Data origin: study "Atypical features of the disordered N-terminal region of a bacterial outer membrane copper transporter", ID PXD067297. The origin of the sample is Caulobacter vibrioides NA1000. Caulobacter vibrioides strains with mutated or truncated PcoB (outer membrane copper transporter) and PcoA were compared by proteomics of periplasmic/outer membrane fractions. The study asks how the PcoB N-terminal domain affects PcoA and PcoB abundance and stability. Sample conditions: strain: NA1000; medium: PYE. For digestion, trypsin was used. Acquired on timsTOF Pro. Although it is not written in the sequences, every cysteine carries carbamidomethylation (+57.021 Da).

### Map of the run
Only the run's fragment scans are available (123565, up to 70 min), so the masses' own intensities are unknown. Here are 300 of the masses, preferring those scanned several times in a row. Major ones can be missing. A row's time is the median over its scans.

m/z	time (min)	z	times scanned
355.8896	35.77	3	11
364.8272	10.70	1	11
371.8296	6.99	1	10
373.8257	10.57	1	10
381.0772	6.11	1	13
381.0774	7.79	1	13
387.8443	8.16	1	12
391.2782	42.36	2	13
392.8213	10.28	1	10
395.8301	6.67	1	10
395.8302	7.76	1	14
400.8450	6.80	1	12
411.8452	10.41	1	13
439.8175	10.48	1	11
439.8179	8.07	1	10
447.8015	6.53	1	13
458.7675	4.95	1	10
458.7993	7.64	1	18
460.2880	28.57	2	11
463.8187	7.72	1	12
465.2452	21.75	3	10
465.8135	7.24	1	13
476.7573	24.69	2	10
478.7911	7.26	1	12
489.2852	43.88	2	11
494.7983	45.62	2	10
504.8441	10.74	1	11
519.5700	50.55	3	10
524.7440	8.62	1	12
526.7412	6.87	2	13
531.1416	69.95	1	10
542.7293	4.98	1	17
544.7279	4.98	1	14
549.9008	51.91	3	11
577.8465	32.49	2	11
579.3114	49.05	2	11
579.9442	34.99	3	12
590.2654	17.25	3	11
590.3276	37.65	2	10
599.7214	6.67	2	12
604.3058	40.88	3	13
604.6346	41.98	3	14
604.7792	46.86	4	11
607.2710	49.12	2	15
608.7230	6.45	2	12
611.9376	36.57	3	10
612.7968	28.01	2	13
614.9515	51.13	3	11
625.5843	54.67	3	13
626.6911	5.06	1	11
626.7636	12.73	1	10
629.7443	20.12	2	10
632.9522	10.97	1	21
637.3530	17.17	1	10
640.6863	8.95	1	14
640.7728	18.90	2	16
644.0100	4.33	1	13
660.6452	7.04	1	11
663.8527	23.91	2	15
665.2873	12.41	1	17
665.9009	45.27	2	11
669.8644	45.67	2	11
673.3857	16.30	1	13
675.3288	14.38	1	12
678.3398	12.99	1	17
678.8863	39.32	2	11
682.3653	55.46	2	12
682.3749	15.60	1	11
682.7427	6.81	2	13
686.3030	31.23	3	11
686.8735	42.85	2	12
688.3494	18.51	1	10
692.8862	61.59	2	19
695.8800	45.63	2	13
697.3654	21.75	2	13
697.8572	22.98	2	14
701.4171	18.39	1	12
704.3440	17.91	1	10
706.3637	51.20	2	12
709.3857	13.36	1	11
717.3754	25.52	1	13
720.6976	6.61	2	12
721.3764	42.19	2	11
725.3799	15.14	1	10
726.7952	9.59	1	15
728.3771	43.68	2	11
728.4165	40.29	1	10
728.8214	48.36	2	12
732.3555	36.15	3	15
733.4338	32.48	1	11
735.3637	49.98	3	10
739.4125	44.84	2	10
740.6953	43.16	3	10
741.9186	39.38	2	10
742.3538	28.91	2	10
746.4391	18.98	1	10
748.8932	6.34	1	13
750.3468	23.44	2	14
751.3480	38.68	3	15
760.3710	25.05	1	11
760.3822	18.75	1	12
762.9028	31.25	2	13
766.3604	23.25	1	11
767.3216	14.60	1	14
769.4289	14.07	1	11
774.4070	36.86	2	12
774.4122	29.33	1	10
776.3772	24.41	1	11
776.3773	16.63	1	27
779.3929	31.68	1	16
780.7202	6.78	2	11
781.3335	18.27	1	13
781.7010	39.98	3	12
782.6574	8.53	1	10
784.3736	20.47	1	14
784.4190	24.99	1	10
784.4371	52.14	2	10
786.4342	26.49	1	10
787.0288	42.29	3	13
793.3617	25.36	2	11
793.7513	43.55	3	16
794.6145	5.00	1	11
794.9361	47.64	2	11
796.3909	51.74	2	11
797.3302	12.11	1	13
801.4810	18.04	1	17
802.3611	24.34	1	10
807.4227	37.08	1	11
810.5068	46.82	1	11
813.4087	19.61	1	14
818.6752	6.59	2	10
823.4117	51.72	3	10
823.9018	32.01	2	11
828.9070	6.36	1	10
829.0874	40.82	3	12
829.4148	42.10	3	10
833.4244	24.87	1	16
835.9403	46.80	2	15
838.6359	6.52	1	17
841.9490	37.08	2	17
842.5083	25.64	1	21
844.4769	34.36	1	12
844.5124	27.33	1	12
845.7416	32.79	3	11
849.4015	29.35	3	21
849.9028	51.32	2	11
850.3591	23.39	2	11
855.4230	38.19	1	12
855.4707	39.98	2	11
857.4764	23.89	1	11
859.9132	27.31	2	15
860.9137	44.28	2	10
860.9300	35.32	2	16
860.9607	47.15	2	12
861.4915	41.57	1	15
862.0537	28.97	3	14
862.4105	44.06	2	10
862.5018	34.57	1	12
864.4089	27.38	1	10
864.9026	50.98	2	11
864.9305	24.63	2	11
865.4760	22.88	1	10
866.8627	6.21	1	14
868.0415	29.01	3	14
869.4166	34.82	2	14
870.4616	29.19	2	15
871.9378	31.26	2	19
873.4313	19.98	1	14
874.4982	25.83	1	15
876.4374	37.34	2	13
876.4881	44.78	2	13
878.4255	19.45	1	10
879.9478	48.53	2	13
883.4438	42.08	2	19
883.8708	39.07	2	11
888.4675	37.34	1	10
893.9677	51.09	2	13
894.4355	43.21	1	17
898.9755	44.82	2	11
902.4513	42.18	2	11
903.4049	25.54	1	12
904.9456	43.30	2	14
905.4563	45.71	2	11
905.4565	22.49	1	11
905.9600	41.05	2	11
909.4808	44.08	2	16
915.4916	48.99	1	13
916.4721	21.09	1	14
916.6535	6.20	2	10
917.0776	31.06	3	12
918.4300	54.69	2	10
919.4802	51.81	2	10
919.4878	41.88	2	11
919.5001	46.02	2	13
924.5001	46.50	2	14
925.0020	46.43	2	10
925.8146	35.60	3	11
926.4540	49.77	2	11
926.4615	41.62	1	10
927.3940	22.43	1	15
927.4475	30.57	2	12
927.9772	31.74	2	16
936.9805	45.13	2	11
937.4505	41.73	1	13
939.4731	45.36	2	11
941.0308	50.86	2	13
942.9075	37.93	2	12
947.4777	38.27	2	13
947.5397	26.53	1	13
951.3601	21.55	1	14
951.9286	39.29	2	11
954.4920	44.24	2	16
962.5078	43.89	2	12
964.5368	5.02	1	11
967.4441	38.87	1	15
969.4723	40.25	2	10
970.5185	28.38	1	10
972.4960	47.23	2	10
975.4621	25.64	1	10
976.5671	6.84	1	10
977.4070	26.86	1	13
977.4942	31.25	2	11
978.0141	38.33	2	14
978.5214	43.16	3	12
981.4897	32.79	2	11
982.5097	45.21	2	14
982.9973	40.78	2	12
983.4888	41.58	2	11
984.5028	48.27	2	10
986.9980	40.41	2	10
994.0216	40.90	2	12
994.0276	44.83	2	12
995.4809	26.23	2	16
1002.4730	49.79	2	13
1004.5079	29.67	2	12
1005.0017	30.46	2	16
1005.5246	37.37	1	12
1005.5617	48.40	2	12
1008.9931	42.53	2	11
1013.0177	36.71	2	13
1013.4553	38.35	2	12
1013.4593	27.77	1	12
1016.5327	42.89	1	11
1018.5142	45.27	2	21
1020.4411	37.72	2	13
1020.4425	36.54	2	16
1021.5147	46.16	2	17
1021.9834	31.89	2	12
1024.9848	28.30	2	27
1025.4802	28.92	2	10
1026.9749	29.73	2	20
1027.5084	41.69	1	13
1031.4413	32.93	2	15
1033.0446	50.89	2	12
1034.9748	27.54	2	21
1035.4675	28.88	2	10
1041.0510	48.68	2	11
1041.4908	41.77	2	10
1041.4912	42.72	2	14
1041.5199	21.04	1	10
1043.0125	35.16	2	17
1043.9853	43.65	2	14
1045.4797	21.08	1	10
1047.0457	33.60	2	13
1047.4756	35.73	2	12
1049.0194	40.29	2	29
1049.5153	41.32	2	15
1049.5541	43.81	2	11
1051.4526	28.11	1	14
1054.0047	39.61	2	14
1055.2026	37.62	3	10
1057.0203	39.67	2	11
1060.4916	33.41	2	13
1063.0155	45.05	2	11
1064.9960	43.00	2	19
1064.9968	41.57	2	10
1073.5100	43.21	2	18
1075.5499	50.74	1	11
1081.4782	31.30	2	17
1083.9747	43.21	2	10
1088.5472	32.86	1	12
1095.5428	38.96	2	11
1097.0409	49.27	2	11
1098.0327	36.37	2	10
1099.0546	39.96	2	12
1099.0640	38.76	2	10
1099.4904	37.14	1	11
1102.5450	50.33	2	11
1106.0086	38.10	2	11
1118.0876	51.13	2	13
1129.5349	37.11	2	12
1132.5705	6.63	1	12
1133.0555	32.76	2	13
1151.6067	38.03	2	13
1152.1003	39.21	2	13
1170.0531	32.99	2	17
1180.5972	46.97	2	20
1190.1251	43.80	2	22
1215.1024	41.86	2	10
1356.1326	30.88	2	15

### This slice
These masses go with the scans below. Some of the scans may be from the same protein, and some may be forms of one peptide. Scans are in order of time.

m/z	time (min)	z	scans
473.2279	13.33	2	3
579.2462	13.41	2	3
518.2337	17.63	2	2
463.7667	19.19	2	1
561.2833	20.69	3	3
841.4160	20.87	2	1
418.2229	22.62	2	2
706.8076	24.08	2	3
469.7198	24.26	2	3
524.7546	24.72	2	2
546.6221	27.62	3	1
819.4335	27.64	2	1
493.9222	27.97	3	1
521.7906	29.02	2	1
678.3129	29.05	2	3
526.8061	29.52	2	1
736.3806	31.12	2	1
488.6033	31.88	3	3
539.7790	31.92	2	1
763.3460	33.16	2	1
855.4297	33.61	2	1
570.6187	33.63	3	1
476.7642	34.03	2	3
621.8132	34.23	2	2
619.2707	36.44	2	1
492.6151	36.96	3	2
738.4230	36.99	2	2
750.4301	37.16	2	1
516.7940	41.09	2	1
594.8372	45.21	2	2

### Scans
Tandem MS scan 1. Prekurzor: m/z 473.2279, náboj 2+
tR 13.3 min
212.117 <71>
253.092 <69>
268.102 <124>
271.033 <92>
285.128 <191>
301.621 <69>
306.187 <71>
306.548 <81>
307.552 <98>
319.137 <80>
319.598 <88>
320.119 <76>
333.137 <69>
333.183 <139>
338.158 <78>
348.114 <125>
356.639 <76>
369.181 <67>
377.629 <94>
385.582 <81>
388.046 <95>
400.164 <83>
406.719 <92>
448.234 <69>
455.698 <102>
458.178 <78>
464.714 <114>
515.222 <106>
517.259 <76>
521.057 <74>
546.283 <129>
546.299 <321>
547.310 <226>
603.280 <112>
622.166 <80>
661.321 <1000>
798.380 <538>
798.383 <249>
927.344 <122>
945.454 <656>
Peak annotations:
- 333.183: y_3
- 400.164: b_3
- 464.714: parent-NH3(2+)
- 546.299: y_5
- 661.321: y_6
- 798.383: y_7
- 945.454: parent
Leading candidate: FHDVNGTR (prob. 98%)

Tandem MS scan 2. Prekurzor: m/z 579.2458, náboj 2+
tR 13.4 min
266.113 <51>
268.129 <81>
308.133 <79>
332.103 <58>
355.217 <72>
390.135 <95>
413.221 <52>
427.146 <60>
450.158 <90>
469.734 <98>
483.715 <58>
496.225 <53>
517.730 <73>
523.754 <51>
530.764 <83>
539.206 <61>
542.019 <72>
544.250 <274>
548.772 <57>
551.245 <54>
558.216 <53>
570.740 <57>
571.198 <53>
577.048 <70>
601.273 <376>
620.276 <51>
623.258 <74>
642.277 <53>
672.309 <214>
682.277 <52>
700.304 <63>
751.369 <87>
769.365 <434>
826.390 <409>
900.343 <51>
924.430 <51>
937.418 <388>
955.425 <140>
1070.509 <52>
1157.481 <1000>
Peak annotations:
- 332.103: b_3
- 413.221: y_3
- 539.206: b_6-H2O
- 544.250: y_4
- 570.740: parent-NH3(2+)
- 601.273: y_5
- 623.258: internal-PAGMHE
- 672.309: y_6
- 769.365: y_7
- 826.390: y_8
- 937.418: y_9-H2O
- 955.425: y_9
- 1157.481: parent
Leading candidate: SDEGPAGMHEK (prob. 99%)

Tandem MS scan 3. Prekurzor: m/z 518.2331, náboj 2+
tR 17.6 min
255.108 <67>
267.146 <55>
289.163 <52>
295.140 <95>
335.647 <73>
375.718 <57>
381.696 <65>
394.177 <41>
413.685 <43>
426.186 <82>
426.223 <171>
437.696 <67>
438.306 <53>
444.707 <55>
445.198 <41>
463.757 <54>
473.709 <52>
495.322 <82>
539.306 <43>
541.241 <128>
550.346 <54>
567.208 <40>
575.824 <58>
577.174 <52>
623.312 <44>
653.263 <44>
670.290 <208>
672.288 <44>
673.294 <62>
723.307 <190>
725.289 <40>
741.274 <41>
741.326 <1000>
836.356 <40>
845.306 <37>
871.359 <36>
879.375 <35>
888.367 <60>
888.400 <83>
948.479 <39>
Peak annotations:
- 267.146: a_2
- 289.163: y_2
- 295.140: b_2
- 335.647: y_5(2+)
- 426.223: y_3
- 444.707: y_7(2+)
- 541.241: y_4
- 653.263: y_5-NH3
- 670.290: y_5
- 723.307: y_6-H2O
- 741.326: y_6
- 871.359: y_7-NH3
- 888.400: y_7
Leading candidate: FFAEDHNR (prob. 99%)

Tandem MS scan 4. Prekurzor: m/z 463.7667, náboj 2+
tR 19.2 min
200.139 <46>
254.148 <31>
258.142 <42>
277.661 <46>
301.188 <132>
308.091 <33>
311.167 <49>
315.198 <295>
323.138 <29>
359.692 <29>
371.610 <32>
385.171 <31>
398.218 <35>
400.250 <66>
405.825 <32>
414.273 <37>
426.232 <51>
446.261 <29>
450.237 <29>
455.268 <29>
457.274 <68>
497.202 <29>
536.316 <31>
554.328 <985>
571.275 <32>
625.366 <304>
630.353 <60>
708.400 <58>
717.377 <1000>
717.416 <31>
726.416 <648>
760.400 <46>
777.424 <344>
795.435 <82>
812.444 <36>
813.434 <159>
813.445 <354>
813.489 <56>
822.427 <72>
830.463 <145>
Peak annotations:
- 254.148: internal-PGV
- 301.188: y_3
- 398.218: y_9-H2O(2+)
- 400.250: y_4
- 457.274: y_5
- 554.328: y_6
- 625.366: y_7
- 708.400: y_8-H2O
- 726.416: y_8
- 795.435: y_9-H2O
- 813.445: y_9
Leading candidate: LSTAPGVGPK (prob. 99%)

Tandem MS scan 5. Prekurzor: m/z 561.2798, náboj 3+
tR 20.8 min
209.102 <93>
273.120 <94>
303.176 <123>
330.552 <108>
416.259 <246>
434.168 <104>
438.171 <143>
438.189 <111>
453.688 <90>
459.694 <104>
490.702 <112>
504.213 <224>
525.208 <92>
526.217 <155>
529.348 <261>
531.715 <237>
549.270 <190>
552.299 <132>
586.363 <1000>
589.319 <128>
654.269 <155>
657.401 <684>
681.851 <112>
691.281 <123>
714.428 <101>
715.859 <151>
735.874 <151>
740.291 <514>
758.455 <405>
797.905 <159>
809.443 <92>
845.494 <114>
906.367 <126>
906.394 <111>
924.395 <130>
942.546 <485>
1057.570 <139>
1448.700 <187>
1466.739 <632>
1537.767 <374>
Peak annotations:
- 273.120: internal-SGQ
- 303.176: y_2
- 416.259: y_3
- 438.171: internal-GQHD
- 453.688: b_10-H2O(2+)
- 504.213: b_11-H2O(2+)
- 529.348: y_4
- 586.363: y_5
- 657.401: y_6
- 681.851: y_13-NH3(2+)
- 740.291: b_8
- 758.455: y_7
- 797.905: y_16(2+)
- 845.494: y_8
- 906.367: b_10-H2O
- 924.395: b_10
- 942.546: y_9
- 1057.570: y_10
- 1448.700: y_14-H2O
- 1466.739: y_14
- 1537.767: y_15
Leading candidate: SGASGQHDPSTAGLIQR (prob. 99%)

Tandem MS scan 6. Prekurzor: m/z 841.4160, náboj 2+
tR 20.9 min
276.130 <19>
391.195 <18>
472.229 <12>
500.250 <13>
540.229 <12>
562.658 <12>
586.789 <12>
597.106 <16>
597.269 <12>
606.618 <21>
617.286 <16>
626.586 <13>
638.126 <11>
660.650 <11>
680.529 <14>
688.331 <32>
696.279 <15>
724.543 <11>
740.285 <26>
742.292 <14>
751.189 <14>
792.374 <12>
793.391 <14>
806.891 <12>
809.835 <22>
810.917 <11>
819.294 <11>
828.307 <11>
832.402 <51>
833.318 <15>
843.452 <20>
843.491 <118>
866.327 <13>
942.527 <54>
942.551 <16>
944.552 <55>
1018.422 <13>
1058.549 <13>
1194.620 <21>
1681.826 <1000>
Peak annotations:
- 540.229: b_12-NH3(2+)
- 740.285: b_8
- 832.402: parent-H2O(2+)
- 942.527: y_9
- 1194.620: y_11
- 1681.826: parent
Leading candidate: SGASGQHDPSTAGLIQR (prob. 30%); alternatively anything else (prob. 70%)

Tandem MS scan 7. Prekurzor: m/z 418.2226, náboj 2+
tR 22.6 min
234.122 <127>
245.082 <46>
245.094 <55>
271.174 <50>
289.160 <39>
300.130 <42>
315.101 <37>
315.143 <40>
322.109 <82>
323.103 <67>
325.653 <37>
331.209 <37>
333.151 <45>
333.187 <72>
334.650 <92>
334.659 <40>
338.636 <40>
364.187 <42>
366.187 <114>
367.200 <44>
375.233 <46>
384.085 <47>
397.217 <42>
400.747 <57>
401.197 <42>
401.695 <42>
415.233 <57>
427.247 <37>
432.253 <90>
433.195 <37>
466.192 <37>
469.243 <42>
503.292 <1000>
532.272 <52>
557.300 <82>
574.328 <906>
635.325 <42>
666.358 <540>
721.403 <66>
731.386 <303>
Peak annotations:
- 234.122: a_2
- 245.094: b_2-NH3
- 271.174: y_2-NH3
- 315.143: b_3-H2O
- 333.151: b_3
- 375.233: y_3
- 415.233: y_4-NH3
- 432.253: y_4
- 503.292: y_5
- 557.300: y_6-NH3
- 574.328: y_6
- 721.403: y_7
Leading candidate: NFAAGSLR (prob. 99%)

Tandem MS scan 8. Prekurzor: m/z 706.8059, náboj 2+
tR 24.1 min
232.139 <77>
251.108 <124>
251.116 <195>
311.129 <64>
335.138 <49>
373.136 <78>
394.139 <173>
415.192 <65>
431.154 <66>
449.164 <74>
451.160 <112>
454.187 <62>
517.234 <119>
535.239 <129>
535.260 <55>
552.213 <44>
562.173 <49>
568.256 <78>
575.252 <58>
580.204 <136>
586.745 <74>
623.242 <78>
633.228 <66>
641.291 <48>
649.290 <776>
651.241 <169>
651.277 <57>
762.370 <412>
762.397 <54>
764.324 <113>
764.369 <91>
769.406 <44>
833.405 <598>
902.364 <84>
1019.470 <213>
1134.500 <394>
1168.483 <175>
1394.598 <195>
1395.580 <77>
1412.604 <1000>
Peak annotations:
- 232.139: y_2
- 251.116: a_2
- 373.136: internal-DGEA
- 394.139: b_3
- 449.164: internal-FDGE
- 451.160: b_4
- 517.234: y_5-H2O
- 535.239: y_5
- 552.213: a_5
- 580.204: b_5
- 623.242: a_6
- 633.228: b_6-H2O
- 641.291: y_12(2+)
- 649.290: y_6
- 651.241: b_6
- 762.370: y_7
- 764.324: b_7
- 833.405: y_8
- 1019.470: y_10
- 1134.500: y_11
- 1412.604: parent
Leading candidate: MFDGEAINSSEGR (prob. 99%)

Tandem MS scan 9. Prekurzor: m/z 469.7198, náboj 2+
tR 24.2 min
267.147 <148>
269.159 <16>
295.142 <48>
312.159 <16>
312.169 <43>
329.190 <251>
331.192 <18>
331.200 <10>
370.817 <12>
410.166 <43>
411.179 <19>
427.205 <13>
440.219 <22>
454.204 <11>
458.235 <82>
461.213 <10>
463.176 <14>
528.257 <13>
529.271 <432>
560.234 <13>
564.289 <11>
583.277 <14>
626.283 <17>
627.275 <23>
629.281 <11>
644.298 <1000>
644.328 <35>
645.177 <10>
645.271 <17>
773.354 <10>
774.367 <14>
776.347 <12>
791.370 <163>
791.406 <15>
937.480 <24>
Peak annotations:
- 267.147: a_2
- 295.142: b_2
- 312.169: y_3-NH3
- 329.190: y_3
- 410.166: b_3
- 440.219: y_4-H2O
- 458.235: y_4
- 461.213: parent-NH3(2+)
- 529.271: y_5
- 626.283: y_6-H2O
- 627.275: y_6-NH3
- 644.298: y_6
- 773.354: y_7-H2O
- 791.370: y_7
Leading candidate: FFDAEPGR (prob. 99%)

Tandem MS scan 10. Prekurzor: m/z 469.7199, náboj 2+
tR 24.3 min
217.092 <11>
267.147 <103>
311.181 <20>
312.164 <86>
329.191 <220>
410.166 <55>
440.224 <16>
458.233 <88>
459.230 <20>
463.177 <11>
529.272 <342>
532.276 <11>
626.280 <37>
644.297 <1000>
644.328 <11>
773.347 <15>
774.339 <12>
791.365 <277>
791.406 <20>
The same precursor as scan 9 and at about the same time. Recurring here: scan 9's b_3, y_3, y_4, y_5, y_6 and y_7.
Peak annotations:
- 267.147: a_2
- 311.181: y_3-H2O
- 312.164: y_3-NH3
- 329.191: y_3
- 410.166: b_3
- 440.224: y_4-H2O
- 458.233: y_4
- 463.177: internal-FDAE
- 529.272: y_5
- 644.297: y_6
- 773.347: y_7-H2O
- 774.339: y_7-NH3
- 791.365: y_7
Leading candidate: FFDAEPGR (prob. 99%)

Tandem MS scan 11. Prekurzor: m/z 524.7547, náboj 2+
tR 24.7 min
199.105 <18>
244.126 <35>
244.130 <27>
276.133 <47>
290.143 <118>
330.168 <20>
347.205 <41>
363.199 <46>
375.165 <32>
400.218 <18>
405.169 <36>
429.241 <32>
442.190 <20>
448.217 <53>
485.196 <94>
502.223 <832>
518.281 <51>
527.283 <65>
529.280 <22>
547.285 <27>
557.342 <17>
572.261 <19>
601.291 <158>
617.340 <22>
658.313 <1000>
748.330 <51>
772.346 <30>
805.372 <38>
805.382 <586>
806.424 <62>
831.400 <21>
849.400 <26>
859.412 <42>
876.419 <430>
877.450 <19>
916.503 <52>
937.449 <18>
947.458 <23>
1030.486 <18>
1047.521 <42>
Peak annotations:
- 244.130: b_3
- 276.133: internal-AFG
- 290.143: y_2
- 405.169: y_3
- 448.217: b_5
- 485.196: y_4-NH3
- 502.223: y_4
- 529.280: b_6-H2O
- 547.285: b_6
- 601.291: y_5
- 658.313: y_6
- 805.382: y_7
- 876.419: y_8
- 947.458: y_9
Leading candidate: TAAFGVPDDR (prob. 99%)

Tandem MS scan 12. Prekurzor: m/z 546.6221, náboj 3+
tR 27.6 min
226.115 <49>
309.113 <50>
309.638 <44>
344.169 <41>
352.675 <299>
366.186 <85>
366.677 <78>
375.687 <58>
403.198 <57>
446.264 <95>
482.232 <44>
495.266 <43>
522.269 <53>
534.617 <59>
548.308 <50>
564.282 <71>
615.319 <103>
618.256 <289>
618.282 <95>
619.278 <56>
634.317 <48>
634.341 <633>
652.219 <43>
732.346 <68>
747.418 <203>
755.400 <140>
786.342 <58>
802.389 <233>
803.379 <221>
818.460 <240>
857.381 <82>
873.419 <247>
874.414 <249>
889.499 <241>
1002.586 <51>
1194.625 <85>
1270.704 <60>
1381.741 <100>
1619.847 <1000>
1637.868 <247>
Peak annotations:
- 309.638: b_6-H2O(2+)
- 366.186: b_7-H2O(2+)
- 366.677: b_7-NH3(2+)
- 446.264: y_4
- 618.282: b_6-H2O
- 634.341: y_6
- 732.346: b_7-NH3
- 747.418: y_7
- 755.400: y_15(2+)
- 802.389: b_8-H2O
- 803.379: b_8-NH3
- 818.460: y_8
- 873.419: b_9-H2O
- 874.414: b_9-NH3
- 889.499: y_9
- 1002.586: y_10
- 1381.741: y_13
- 1637.868: parent
Leading candidate: QGANQHLAAISTALDK (prob. 99%)

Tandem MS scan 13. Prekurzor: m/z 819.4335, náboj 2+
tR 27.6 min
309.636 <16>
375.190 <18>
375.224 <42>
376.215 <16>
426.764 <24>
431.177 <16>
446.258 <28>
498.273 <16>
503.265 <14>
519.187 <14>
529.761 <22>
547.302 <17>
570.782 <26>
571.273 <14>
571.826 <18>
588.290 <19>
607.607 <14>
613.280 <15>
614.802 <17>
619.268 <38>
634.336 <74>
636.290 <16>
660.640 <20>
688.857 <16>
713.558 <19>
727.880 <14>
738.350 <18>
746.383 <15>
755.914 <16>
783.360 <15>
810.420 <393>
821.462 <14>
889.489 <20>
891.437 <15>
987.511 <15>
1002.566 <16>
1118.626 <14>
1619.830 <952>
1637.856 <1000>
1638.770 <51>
Same neutral mass as scan 12, at another charge and at about the same time. Shared peaks include scan 12's y_4, y_6, y_9 and y_10.
Peak annotations:
- 375.224: y_3
- 446.258: y_4
- 547.302: y_5
- 588.290: b_12-NH3(2+)
- 619.268: b_6-NH3
- 634.336: y_6
- 636.290: b_6
- 688.857: b_14(2+)
- 746.383: b_15(2+)
- 810.420: parent-H2O(2+)
- 889.489: y_9
- 891.437: b_9
- 987.511: b_10-NH3
- 1002.566: y_10
- 1637.856: parent
Leading candidate: QGANQHLAAISTALDK (prob. 95%)

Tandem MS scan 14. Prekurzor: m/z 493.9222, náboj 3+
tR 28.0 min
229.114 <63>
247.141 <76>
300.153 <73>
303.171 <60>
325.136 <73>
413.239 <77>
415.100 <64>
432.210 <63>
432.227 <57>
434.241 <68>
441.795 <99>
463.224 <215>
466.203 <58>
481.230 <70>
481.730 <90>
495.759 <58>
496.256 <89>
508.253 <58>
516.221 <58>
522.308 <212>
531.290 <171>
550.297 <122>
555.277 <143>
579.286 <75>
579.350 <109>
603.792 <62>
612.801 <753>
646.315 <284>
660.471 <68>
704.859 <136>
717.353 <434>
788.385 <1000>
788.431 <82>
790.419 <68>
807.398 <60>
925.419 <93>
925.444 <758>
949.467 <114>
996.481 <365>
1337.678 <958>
Peak annotations:
- 300.153: internal-ALD
- 413.239: internal-ALDL
- 463.224: y_9(2+)
- 531.290: y_5
- 603.792: y_12-H2O(2+)
- 612.801: y_12(2+)
- 646.315: y_6
- 704.859: y_14(2+)
- 717.353: y_7
- 788.385: y_8
- 925.444: y_9
- 949.467: b_10
- 996.481: y_10
- 1337.678: y_13
Leading candidate: AALDLAHAADVEGAR (prob. 99%)

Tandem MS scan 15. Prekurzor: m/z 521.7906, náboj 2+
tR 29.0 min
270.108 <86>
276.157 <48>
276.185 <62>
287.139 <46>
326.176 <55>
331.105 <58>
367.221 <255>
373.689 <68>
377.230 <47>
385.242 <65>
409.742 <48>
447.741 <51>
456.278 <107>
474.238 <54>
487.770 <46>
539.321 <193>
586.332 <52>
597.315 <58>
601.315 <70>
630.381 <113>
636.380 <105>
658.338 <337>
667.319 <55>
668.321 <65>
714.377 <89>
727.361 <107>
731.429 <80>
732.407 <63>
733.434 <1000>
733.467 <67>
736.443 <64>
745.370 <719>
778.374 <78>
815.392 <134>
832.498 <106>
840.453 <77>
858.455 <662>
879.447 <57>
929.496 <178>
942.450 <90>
Peak annotations:
- 270.108: internal-GPD
- 276.157: y_2
- 385.242: b_4
- 539.321: b_6
- 601.315: y_5
- 658.338: y_6
- 727.361: y_7-H2O
- 745.370: y_7
- 840.453: y_8-H2O
- 858.455: y_8
- 929.496: y_9
Leading candidate: LALSGPDLEK (prob. 99%)

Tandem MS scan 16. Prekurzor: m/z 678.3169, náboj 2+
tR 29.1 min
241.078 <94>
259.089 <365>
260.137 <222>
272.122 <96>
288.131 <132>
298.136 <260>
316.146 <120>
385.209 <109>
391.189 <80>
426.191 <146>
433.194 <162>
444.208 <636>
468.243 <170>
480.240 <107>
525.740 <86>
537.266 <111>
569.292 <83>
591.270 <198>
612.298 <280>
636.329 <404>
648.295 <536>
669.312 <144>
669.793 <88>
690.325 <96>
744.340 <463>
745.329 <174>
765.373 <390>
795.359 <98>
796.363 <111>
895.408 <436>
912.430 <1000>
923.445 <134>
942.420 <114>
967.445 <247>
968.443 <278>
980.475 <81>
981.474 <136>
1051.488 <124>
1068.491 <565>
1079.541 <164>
Peak annotations:
- 259.089: y_2-H2O
- 272.122: internal-DVG
- 298.136: b_3-H2O
- 316.146: b_3
- 385.209: internal-VGVE
- 426.191: b_4-H2O
- 433.194: y_4
- 444.208: b_4
- 468.243: internal-PDVGV
- 537.266: internal-PAPDVG
- 612.298: b_6
- 669.312: parent-H2O(2+)
- 744.340: y_7
- 912.430: y_9
- 923.445: b_9
- 980.475: b_10
- 1079.541: b_11
Leading candidate: DSLQPAPDVGVEE (prob. 99%)

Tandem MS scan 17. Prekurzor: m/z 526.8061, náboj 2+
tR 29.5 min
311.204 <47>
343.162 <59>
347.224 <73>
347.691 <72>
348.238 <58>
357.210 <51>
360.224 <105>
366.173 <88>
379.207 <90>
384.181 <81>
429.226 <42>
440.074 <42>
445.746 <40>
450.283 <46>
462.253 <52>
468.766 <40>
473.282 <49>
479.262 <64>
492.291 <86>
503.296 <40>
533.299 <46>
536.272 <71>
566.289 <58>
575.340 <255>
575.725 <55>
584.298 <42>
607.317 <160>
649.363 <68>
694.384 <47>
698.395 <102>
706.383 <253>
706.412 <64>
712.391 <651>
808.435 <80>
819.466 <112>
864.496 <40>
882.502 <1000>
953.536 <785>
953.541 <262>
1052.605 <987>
Peak annotations:
- 347.224: y_3
- 347.691: y_6-H2O(2+)
- 366.173: internal-HLD
- 379.207: internal-AGLH
- 462.253: y_4
- 468.766: y_9-NH3(2+)
- 575.340: y_5
- 694.384: y_6-H2O
- 706.383: b_7
- 712.391: y_6
- 819.466: b_8
- 864.496: y_8-H2O
- 882.502: y_8
- 953.541: y_9
- 1052.605: parent
Leading candidate: VAGLHLDLSK (prob. 99%)

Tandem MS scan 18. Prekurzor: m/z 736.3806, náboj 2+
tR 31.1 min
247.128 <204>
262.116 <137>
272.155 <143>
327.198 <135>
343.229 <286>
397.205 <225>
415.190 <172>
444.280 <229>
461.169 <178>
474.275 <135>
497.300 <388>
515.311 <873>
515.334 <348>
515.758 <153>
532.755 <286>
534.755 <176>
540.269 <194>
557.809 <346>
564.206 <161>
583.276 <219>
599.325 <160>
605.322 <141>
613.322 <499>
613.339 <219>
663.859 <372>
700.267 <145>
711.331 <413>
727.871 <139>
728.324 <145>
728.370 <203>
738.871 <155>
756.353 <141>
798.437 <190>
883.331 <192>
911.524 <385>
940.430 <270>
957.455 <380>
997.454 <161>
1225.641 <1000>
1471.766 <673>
Peak annotations:
- 247.128: y_2
- 343.229: b_3
- 397.205: internal-PADL
- 444.280: b_4
- 497.300: b_5-H2O
- 515.311: b_5
- 613.322: b_12(2+)
- 727.871: parent-NH3(2+)
- 728.370: parent-NH3(2+) isotope
- 798.437: b_8
- 911.524: b_9
- 940.430: y_9-NH3
- 957.455: y_9
- 1225.641: b_12
- 1471.766: parent
Leading candidate: TKLTAPADLADQVE (prob. 80%); alternatively anything else (prob. 20%)

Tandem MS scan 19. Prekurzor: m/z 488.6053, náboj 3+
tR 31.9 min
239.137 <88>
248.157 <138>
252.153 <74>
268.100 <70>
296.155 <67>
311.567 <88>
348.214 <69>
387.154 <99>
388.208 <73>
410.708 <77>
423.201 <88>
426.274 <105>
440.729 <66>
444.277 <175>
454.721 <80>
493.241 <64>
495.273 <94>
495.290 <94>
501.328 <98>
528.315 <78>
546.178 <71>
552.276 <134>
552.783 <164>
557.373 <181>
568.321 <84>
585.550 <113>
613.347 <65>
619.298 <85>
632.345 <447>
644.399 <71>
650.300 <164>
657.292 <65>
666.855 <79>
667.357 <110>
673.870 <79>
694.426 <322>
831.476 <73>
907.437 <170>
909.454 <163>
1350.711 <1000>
Peak annotations: nothing assigned
Leading candidate: not identified

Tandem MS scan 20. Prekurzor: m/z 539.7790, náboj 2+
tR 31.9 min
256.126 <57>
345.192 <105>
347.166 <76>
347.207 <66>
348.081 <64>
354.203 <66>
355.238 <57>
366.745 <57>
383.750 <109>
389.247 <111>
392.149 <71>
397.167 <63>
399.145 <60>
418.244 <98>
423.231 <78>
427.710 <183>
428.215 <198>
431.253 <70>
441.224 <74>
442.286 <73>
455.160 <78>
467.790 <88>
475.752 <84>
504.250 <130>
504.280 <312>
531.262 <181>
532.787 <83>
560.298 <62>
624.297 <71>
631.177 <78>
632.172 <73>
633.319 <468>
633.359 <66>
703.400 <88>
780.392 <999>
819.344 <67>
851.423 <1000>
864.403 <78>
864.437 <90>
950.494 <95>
Peak annotations:
- 389.247: y_3
- 475.752: y_8(2+)
- 504.280: y_4
- 531.262: parent-NH3(2+)
- 633.319: y_5
- 780.392: y_6
- 851.423: y_7
- 950.494: y_8
Leading candidate: AGVAFEDLTR (prob. 99%)

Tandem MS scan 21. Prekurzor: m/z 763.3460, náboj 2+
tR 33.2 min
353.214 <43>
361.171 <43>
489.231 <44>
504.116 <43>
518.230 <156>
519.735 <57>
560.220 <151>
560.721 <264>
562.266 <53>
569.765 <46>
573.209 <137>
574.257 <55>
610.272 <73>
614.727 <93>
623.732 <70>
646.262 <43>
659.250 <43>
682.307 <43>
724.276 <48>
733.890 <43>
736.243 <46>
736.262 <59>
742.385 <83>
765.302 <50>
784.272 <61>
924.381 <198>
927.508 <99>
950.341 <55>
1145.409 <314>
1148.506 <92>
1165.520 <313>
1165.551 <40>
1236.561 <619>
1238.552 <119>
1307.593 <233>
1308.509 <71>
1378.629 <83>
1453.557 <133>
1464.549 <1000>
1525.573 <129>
Peak annotations:
- 361.171: y_4
- 489.231: y_5
- 574.257: b_9-H2O(2+)
- 610.272: b_10-NH3(2+)
- 924.381: b_7
- 1148.506: b_9-NH3
- 1165.520: b_9
- 1236.561: b_10
- 1307.593: b_11
- 1378.629: b_12
Leading candidate: NFDRFEDLQAAAE (prob. 99%)

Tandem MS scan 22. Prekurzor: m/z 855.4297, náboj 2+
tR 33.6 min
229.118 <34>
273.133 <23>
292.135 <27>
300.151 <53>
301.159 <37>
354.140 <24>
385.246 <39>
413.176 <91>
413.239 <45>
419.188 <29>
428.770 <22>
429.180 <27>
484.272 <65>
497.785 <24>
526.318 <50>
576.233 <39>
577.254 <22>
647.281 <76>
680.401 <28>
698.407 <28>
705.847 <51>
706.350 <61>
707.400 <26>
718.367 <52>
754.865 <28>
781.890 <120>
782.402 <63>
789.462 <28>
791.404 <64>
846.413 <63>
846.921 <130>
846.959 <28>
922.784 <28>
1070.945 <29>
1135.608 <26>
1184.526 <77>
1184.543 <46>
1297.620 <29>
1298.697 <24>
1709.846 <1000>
Peak annotations:
- 300.151: b_3
- 354.140: internal-THD
- 413.176: y_3
- 413.239: b_4
- 526.318: b_5
- 576.233: y_4
- 647.281: y_5
- 680.401: b_7-H2O
- 698.407: b_7
- 705.847: y_12(2+)
- 706.350: y_12(2+) isotope
- 754.865: y_13-NH3(2+)
- 781.890: b_14(2+)
- 846.413: parent-H2O(2+)
- 846.921: parent-NH3(2+)
- 1184.526: y_10
- 1297.620: y_11
- 1709.846: parent
Leading candidate: LADLLATHDIAYHQE (prob. 99%)

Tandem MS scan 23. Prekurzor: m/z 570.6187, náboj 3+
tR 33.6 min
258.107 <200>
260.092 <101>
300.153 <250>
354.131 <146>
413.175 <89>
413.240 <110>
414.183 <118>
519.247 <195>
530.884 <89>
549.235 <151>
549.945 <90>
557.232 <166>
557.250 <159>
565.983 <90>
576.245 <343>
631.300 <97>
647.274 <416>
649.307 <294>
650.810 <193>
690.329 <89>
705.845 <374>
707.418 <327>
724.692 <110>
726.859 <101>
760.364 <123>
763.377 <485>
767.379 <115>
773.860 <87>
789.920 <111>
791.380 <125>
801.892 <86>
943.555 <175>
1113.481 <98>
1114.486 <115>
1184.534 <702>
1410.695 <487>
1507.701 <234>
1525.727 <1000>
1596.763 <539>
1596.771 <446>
The same neutral mass as scan 22, in a different charge state and at about the same time. The peaks in common include scan 22's b_3, b_4, y_3, y_4, y_5, y_10 and y_12(2+).
Peak annotations:
- 258.107: y_2-H2O
- 300.153: b_3
- 413.175: y_3
- 413.240: b_4
- 557.250: y_9(2+)
- 576.245: y_4
- 647.274: y_5
- 649.307: y_11(2+)
- 705.845: y_12(2+)
- 760.364: y_6
- 763.377: y_13(2+)
- 1113.481: y_9
- 1114.486: y_9 isotope
- 1184.534: y_10
- 1410.695: y_12
- 1507.701: y_13-H2O
- 1525.727: y_13
- 1596.763: y_14
Leading candidate: LADLLATHDIAYHQE (prob. 99%)

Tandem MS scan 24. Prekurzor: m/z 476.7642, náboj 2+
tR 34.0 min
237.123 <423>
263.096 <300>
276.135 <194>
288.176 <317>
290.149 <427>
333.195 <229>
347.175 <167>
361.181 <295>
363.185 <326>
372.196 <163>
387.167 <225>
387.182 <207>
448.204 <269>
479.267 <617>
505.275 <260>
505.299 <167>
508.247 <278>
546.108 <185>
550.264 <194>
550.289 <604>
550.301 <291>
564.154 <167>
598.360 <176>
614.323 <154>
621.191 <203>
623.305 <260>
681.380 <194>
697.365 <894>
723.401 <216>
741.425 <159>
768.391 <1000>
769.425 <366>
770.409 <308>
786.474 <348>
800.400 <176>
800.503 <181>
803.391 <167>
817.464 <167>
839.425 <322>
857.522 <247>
Peak annotations:
- 290.149: internal-AAF
- 479.267: y_4
- 550.301: y_5
- 697.365: y_6
- 768.391: y_7
- 839.425: y_8
Leading candidate: LAAFAAFNK (prob. 99%)

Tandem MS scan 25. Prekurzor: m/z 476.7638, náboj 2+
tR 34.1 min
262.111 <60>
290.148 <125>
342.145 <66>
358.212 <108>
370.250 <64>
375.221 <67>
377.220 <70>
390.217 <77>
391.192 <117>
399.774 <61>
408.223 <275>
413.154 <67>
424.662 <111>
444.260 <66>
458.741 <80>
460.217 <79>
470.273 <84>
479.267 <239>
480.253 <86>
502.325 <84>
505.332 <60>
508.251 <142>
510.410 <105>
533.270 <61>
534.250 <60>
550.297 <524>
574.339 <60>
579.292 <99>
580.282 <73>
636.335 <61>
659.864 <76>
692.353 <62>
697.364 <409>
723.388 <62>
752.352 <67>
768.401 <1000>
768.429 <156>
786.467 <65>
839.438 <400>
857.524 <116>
Same precursor as scan 24 and at about the same time. Shared peaks include that scan's y_5, y_6, y_7 and y_8.
Peak annotations:
- 290.148: internal-AAF
- 391.192: y_3-NH3
- 408.223: y_3
- 533.270: y_5-NH3
- 550.297: y_5
- 697.364: y_6
- 768.401: y_7
- 839.438: y_8
Leading candidate: LAAFAAFNK (prob. 99%)

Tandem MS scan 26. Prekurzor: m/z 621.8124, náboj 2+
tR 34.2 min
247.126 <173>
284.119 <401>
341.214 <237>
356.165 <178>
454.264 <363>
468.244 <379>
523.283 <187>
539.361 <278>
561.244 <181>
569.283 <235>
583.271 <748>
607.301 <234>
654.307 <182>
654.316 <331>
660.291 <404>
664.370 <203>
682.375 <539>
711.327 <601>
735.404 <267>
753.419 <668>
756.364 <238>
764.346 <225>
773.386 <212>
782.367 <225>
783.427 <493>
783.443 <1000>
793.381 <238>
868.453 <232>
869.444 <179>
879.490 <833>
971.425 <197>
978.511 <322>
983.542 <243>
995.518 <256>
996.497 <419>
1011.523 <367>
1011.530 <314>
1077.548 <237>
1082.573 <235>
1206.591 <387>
Peak annotations:
- 247.126: y_2
- 454.264: b_5
- 468.244: internal-PADLA
- 561.244: y_5
- 569.283: b_6
- 583.271: internal-PADLAD
- 664.370: b_7-H2O
- 682.375: b_7
- 735.404: b_8-H2O
- 753.419: b_8
- 868.453: b_9
- 996.497: b_10
- 1077.548: b_11-H2O
Leading candidate: LTAPADLADQVE (prob. 99%)

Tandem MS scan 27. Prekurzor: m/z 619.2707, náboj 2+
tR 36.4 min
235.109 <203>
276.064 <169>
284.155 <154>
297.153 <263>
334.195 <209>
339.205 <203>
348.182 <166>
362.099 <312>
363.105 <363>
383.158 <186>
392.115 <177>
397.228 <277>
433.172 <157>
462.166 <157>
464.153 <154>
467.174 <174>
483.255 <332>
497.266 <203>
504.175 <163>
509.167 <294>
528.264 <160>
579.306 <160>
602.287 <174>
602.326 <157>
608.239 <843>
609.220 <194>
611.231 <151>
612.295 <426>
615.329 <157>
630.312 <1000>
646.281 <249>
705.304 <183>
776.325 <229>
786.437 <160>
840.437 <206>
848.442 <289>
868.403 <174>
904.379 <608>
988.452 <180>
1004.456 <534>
Peak annotations:
- 297.153: internal-PAQ
- 362.099: b_3
- 483.255: internal-PAQVS
- 608.239: b_5
- 612.295: y_6-H2O
- 630.312: y_6
- 705.304: b_6
- 776.325: b_7
- 904.379: b_8
Leading candidate: MDDVFPAQVSE (prob. 95%)

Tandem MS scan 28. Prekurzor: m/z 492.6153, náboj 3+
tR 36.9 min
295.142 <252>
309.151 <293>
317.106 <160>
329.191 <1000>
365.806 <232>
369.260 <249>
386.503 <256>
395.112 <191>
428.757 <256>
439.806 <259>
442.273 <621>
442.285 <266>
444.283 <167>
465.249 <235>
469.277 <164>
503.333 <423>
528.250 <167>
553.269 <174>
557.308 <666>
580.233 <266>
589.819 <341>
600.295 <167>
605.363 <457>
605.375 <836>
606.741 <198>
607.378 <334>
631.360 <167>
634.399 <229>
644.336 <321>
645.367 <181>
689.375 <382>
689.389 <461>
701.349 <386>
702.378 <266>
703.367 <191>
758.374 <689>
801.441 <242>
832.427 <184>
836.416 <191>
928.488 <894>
Peak annotations:
- 317.106: internal-GGSD
- 329.191: y_3
- 442.273: y_4
- 557.308: y_5
- 589.819: y_12(2+)
- 605.375: b_6
- 644.336: y_6
- 701.349: y_7
- 758.374: y_8
- 928.488: y_10
Leading candidate: AILHIGIGGSDLGPR (prob. 99%)

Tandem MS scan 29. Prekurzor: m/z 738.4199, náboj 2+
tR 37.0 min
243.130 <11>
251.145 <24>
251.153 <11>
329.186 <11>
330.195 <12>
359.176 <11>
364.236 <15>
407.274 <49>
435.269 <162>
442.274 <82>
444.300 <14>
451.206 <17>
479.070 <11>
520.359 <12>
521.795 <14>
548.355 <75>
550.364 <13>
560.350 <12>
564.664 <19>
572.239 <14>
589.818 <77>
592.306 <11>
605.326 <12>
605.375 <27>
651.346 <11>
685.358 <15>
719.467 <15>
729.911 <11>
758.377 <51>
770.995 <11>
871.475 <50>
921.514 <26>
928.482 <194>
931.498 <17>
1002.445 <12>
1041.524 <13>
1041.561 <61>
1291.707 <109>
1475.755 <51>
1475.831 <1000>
The same neutral mass as scan 28, at another charge and at about the same time. Recurring here: that scan's b_6, y_4, y_8, y_10 and y_12(2+).
Peak annotations:
- 364.236: internal-ILH
- 407.274: a_4
- 435.269: b_4
- 442.274: y_4
- 520.359: a_5
- 548.355: b_5
- 589.818: y_12(2+)
- 605.375: b_6
- 729.911: parent-NH3(2+)
- 758.377: y_8
- 928.482: y_10
- 1041.561: y_11
- 1291.707: y_13
- 1475.831: parent
Leading candidate: AILHIGIGGSDLGPR (prob. 99%)

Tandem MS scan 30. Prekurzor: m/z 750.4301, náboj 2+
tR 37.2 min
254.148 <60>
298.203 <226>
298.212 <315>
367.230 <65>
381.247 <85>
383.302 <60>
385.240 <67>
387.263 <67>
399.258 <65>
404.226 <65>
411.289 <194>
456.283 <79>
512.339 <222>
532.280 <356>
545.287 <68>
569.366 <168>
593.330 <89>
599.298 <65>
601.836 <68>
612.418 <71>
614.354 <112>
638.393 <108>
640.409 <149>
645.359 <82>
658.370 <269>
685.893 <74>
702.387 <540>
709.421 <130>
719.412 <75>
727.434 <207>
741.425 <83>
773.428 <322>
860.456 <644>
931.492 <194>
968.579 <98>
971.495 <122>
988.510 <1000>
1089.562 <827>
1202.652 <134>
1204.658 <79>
Peak annotations:
- 298.212: b_3
- 383.302: a_4
- 399.258: internal-ALIT
- 404.226: y_4
- 411.289: b_4
- 512.339: b_5
- 532.280: y_6
- 545.287: y_13(2+)
- 569.366: b_6
- 601.836: y_14(2+)
- 640.409: b_7
- 645.359: y_7
- 658.370: y_15(2+)
- 702.387: y_8
- 709.421: b_8-H2O
- 727.434: b_8
- 741.425: parent-H2O(2+)
- 773.428: y_9
- 860.456: y_10
- 931.492: y_11
- 968.579: b_11
- 971.495: y_12-NH3
- 988.510: y_12
- 1089.562: y_13
- 1202.652: y_14
Leading candidate: LALITGASAGIGAASAR (prob. 99%)

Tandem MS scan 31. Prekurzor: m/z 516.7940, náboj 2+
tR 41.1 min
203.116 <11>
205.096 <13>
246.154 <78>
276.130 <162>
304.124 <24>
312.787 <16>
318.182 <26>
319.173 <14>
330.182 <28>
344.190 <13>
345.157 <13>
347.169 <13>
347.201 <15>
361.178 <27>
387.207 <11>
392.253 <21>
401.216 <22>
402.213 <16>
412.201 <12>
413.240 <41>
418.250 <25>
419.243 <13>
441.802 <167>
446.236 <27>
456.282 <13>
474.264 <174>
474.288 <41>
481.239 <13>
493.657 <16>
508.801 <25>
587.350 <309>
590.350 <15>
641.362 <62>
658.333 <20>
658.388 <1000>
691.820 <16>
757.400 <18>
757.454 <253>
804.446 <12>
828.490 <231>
Peak annotations:
- 205.096: b_2
- 246.154: y_2
- 276.130: b_3
- 361.178: y_3
- 446.236: b_5
- 474.264: y_4
- 587.350: y_5
- 641.362: y_6-NH3
- 658.388: y_6
- 757.454: y_7
- 828.490: y_8
Leading candidate: GFAVALIDAR (prob. 99%)

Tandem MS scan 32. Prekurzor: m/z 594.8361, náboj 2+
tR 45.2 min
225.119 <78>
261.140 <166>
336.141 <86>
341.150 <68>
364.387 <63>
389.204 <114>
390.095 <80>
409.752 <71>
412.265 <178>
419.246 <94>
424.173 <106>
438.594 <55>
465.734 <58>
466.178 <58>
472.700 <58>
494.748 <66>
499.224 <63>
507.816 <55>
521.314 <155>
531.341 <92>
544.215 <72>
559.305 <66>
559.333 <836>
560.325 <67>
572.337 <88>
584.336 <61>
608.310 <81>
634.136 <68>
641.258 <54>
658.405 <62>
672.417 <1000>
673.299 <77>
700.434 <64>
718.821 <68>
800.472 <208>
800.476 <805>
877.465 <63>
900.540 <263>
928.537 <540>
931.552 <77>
Peak annotations:
- 261.140: y_2
- 389.204: y_3
- 412.265: b_4
- 521.314: b_9(2+)
- 531.341: a_5
- 559.333: b_5
- 672.417: b_6
- 800.476: b_7
- 900.540: a_8
- 928.537: b_8
Leading candidate: RLAAFLQQLE (prob. 99%)

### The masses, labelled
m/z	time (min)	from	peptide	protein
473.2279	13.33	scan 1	FHDVNGTR	hetN
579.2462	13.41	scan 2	SDEGPAGMHEK	pgi
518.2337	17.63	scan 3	FFAEDHNR	ligA
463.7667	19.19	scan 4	LSTAPGVGPK	ligA
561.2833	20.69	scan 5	SGASGQHDPSTAGLIQR	pgi
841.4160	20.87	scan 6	SGASGQHDPSTAGLIQR (only a guess)	pgi, if the peptide is right
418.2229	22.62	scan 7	NFAAGSLR	ligA
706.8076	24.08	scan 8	MFDGEAINSSEGR	pgi
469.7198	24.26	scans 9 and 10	FFDAEPGR	pgi
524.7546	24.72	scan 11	TAAFGVPDDR	pgi
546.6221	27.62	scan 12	QGANQHLAAISTALDK	pgi
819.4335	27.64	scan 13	QGANQHLAAISTALDK	pgi
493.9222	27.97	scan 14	AALDLAHAADVEGAR	pgi
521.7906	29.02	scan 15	LALSGPDLEK	Conserved membrane spanning protein (A0A0H3C885)
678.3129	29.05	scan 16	DSLQPAPDVGVEE	Chemotaxis protein cheW (A0A0H3C4M8)
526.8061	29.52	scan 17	VAGLHLDLSK	pgi
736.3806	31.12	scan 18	TKLTAPADLADQVE (uncertain)	RNA-binding protein, YlxR family (A0A0H3C2L2), if the peptide is right
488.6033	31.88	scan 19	unknown	-
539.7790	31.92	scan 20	AGVAFEDLTR	tRNA threonylcarbamoyl adenosine modification protein, YeaZ family (A0A0H3C4D9)
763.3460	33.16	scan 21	NFDRFEDLQAAAE	ligA
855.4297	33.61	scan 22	LADLLATHDIAYHQE	ligA
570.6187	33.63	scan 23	LADLLATHDIAYHQE	ligA
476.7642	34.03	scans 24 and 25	LAAFAAFNK	ligA
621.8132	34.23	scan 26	LTAPADLADQVE	RNA-binding protein, YlxR family (A0A0H3C2L2)
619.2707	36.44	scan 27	MDDVFPAQVSE	Chemotaxis protein cheW (A0A0H3C4M8)
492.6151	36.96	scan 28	AILHIGIGGSDLGPR	pgi
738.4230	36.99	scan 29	AILHIGIGGSDLGPR	pgi
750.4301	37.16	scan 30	LALITGASAGIGAASAR	hetN
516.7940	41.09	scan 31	GFAVALIDAR	tRNA threonylcarbamoyl adenosine modification protein, YeaZ family (A0A0H3C4D9)
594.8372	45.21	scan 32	RLAAFLQQLE	pgi

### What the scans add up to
- Scans 1 and 30: 2 peptides of Ketoacyl reductase hetN (hetN, A0A0H3C620). These scans cover residues 5-21 and 191-198 of its 266 residues.
- Scans 2, 5, 8, 9, 10, 11, 12, 13, 14, 17, 28, 29 and 32: 10 peptides of Glucose-6-phosphate isomerase (pgi, B8GY92). These scans cover residues 26-33, 41-50, 60-74, 77-89, 144-158, 228-253, 338-347, 403-413 and 520-536 of its 539 residues. Scan 6 may belong here too.
- Scans 3, 4, 7, 21, 22, 23, 24 and 25: 6 peptides of DNA ligase (ligA, B8H5Y7). These scans cover residues 21-35, 190-198, 213-220, 555-567, 581-590 and 679-686 of its 783 residues.
- Scans 16 and 27: 2 peptides of Chemotaxis protein cheW (CCNA_00803, A0A0H3C4M8). These scans cover residues 107-119 and 139-149 of its 151 residues.
- Scans 20 and 31: 2 peptides of tRNA threonylcarbamoyl adenosine modification protein, YeaZ family (CCNA_00057, A0A0H3C4D9). These scans cover residues 49-58 and 104-113 of its 211 residues.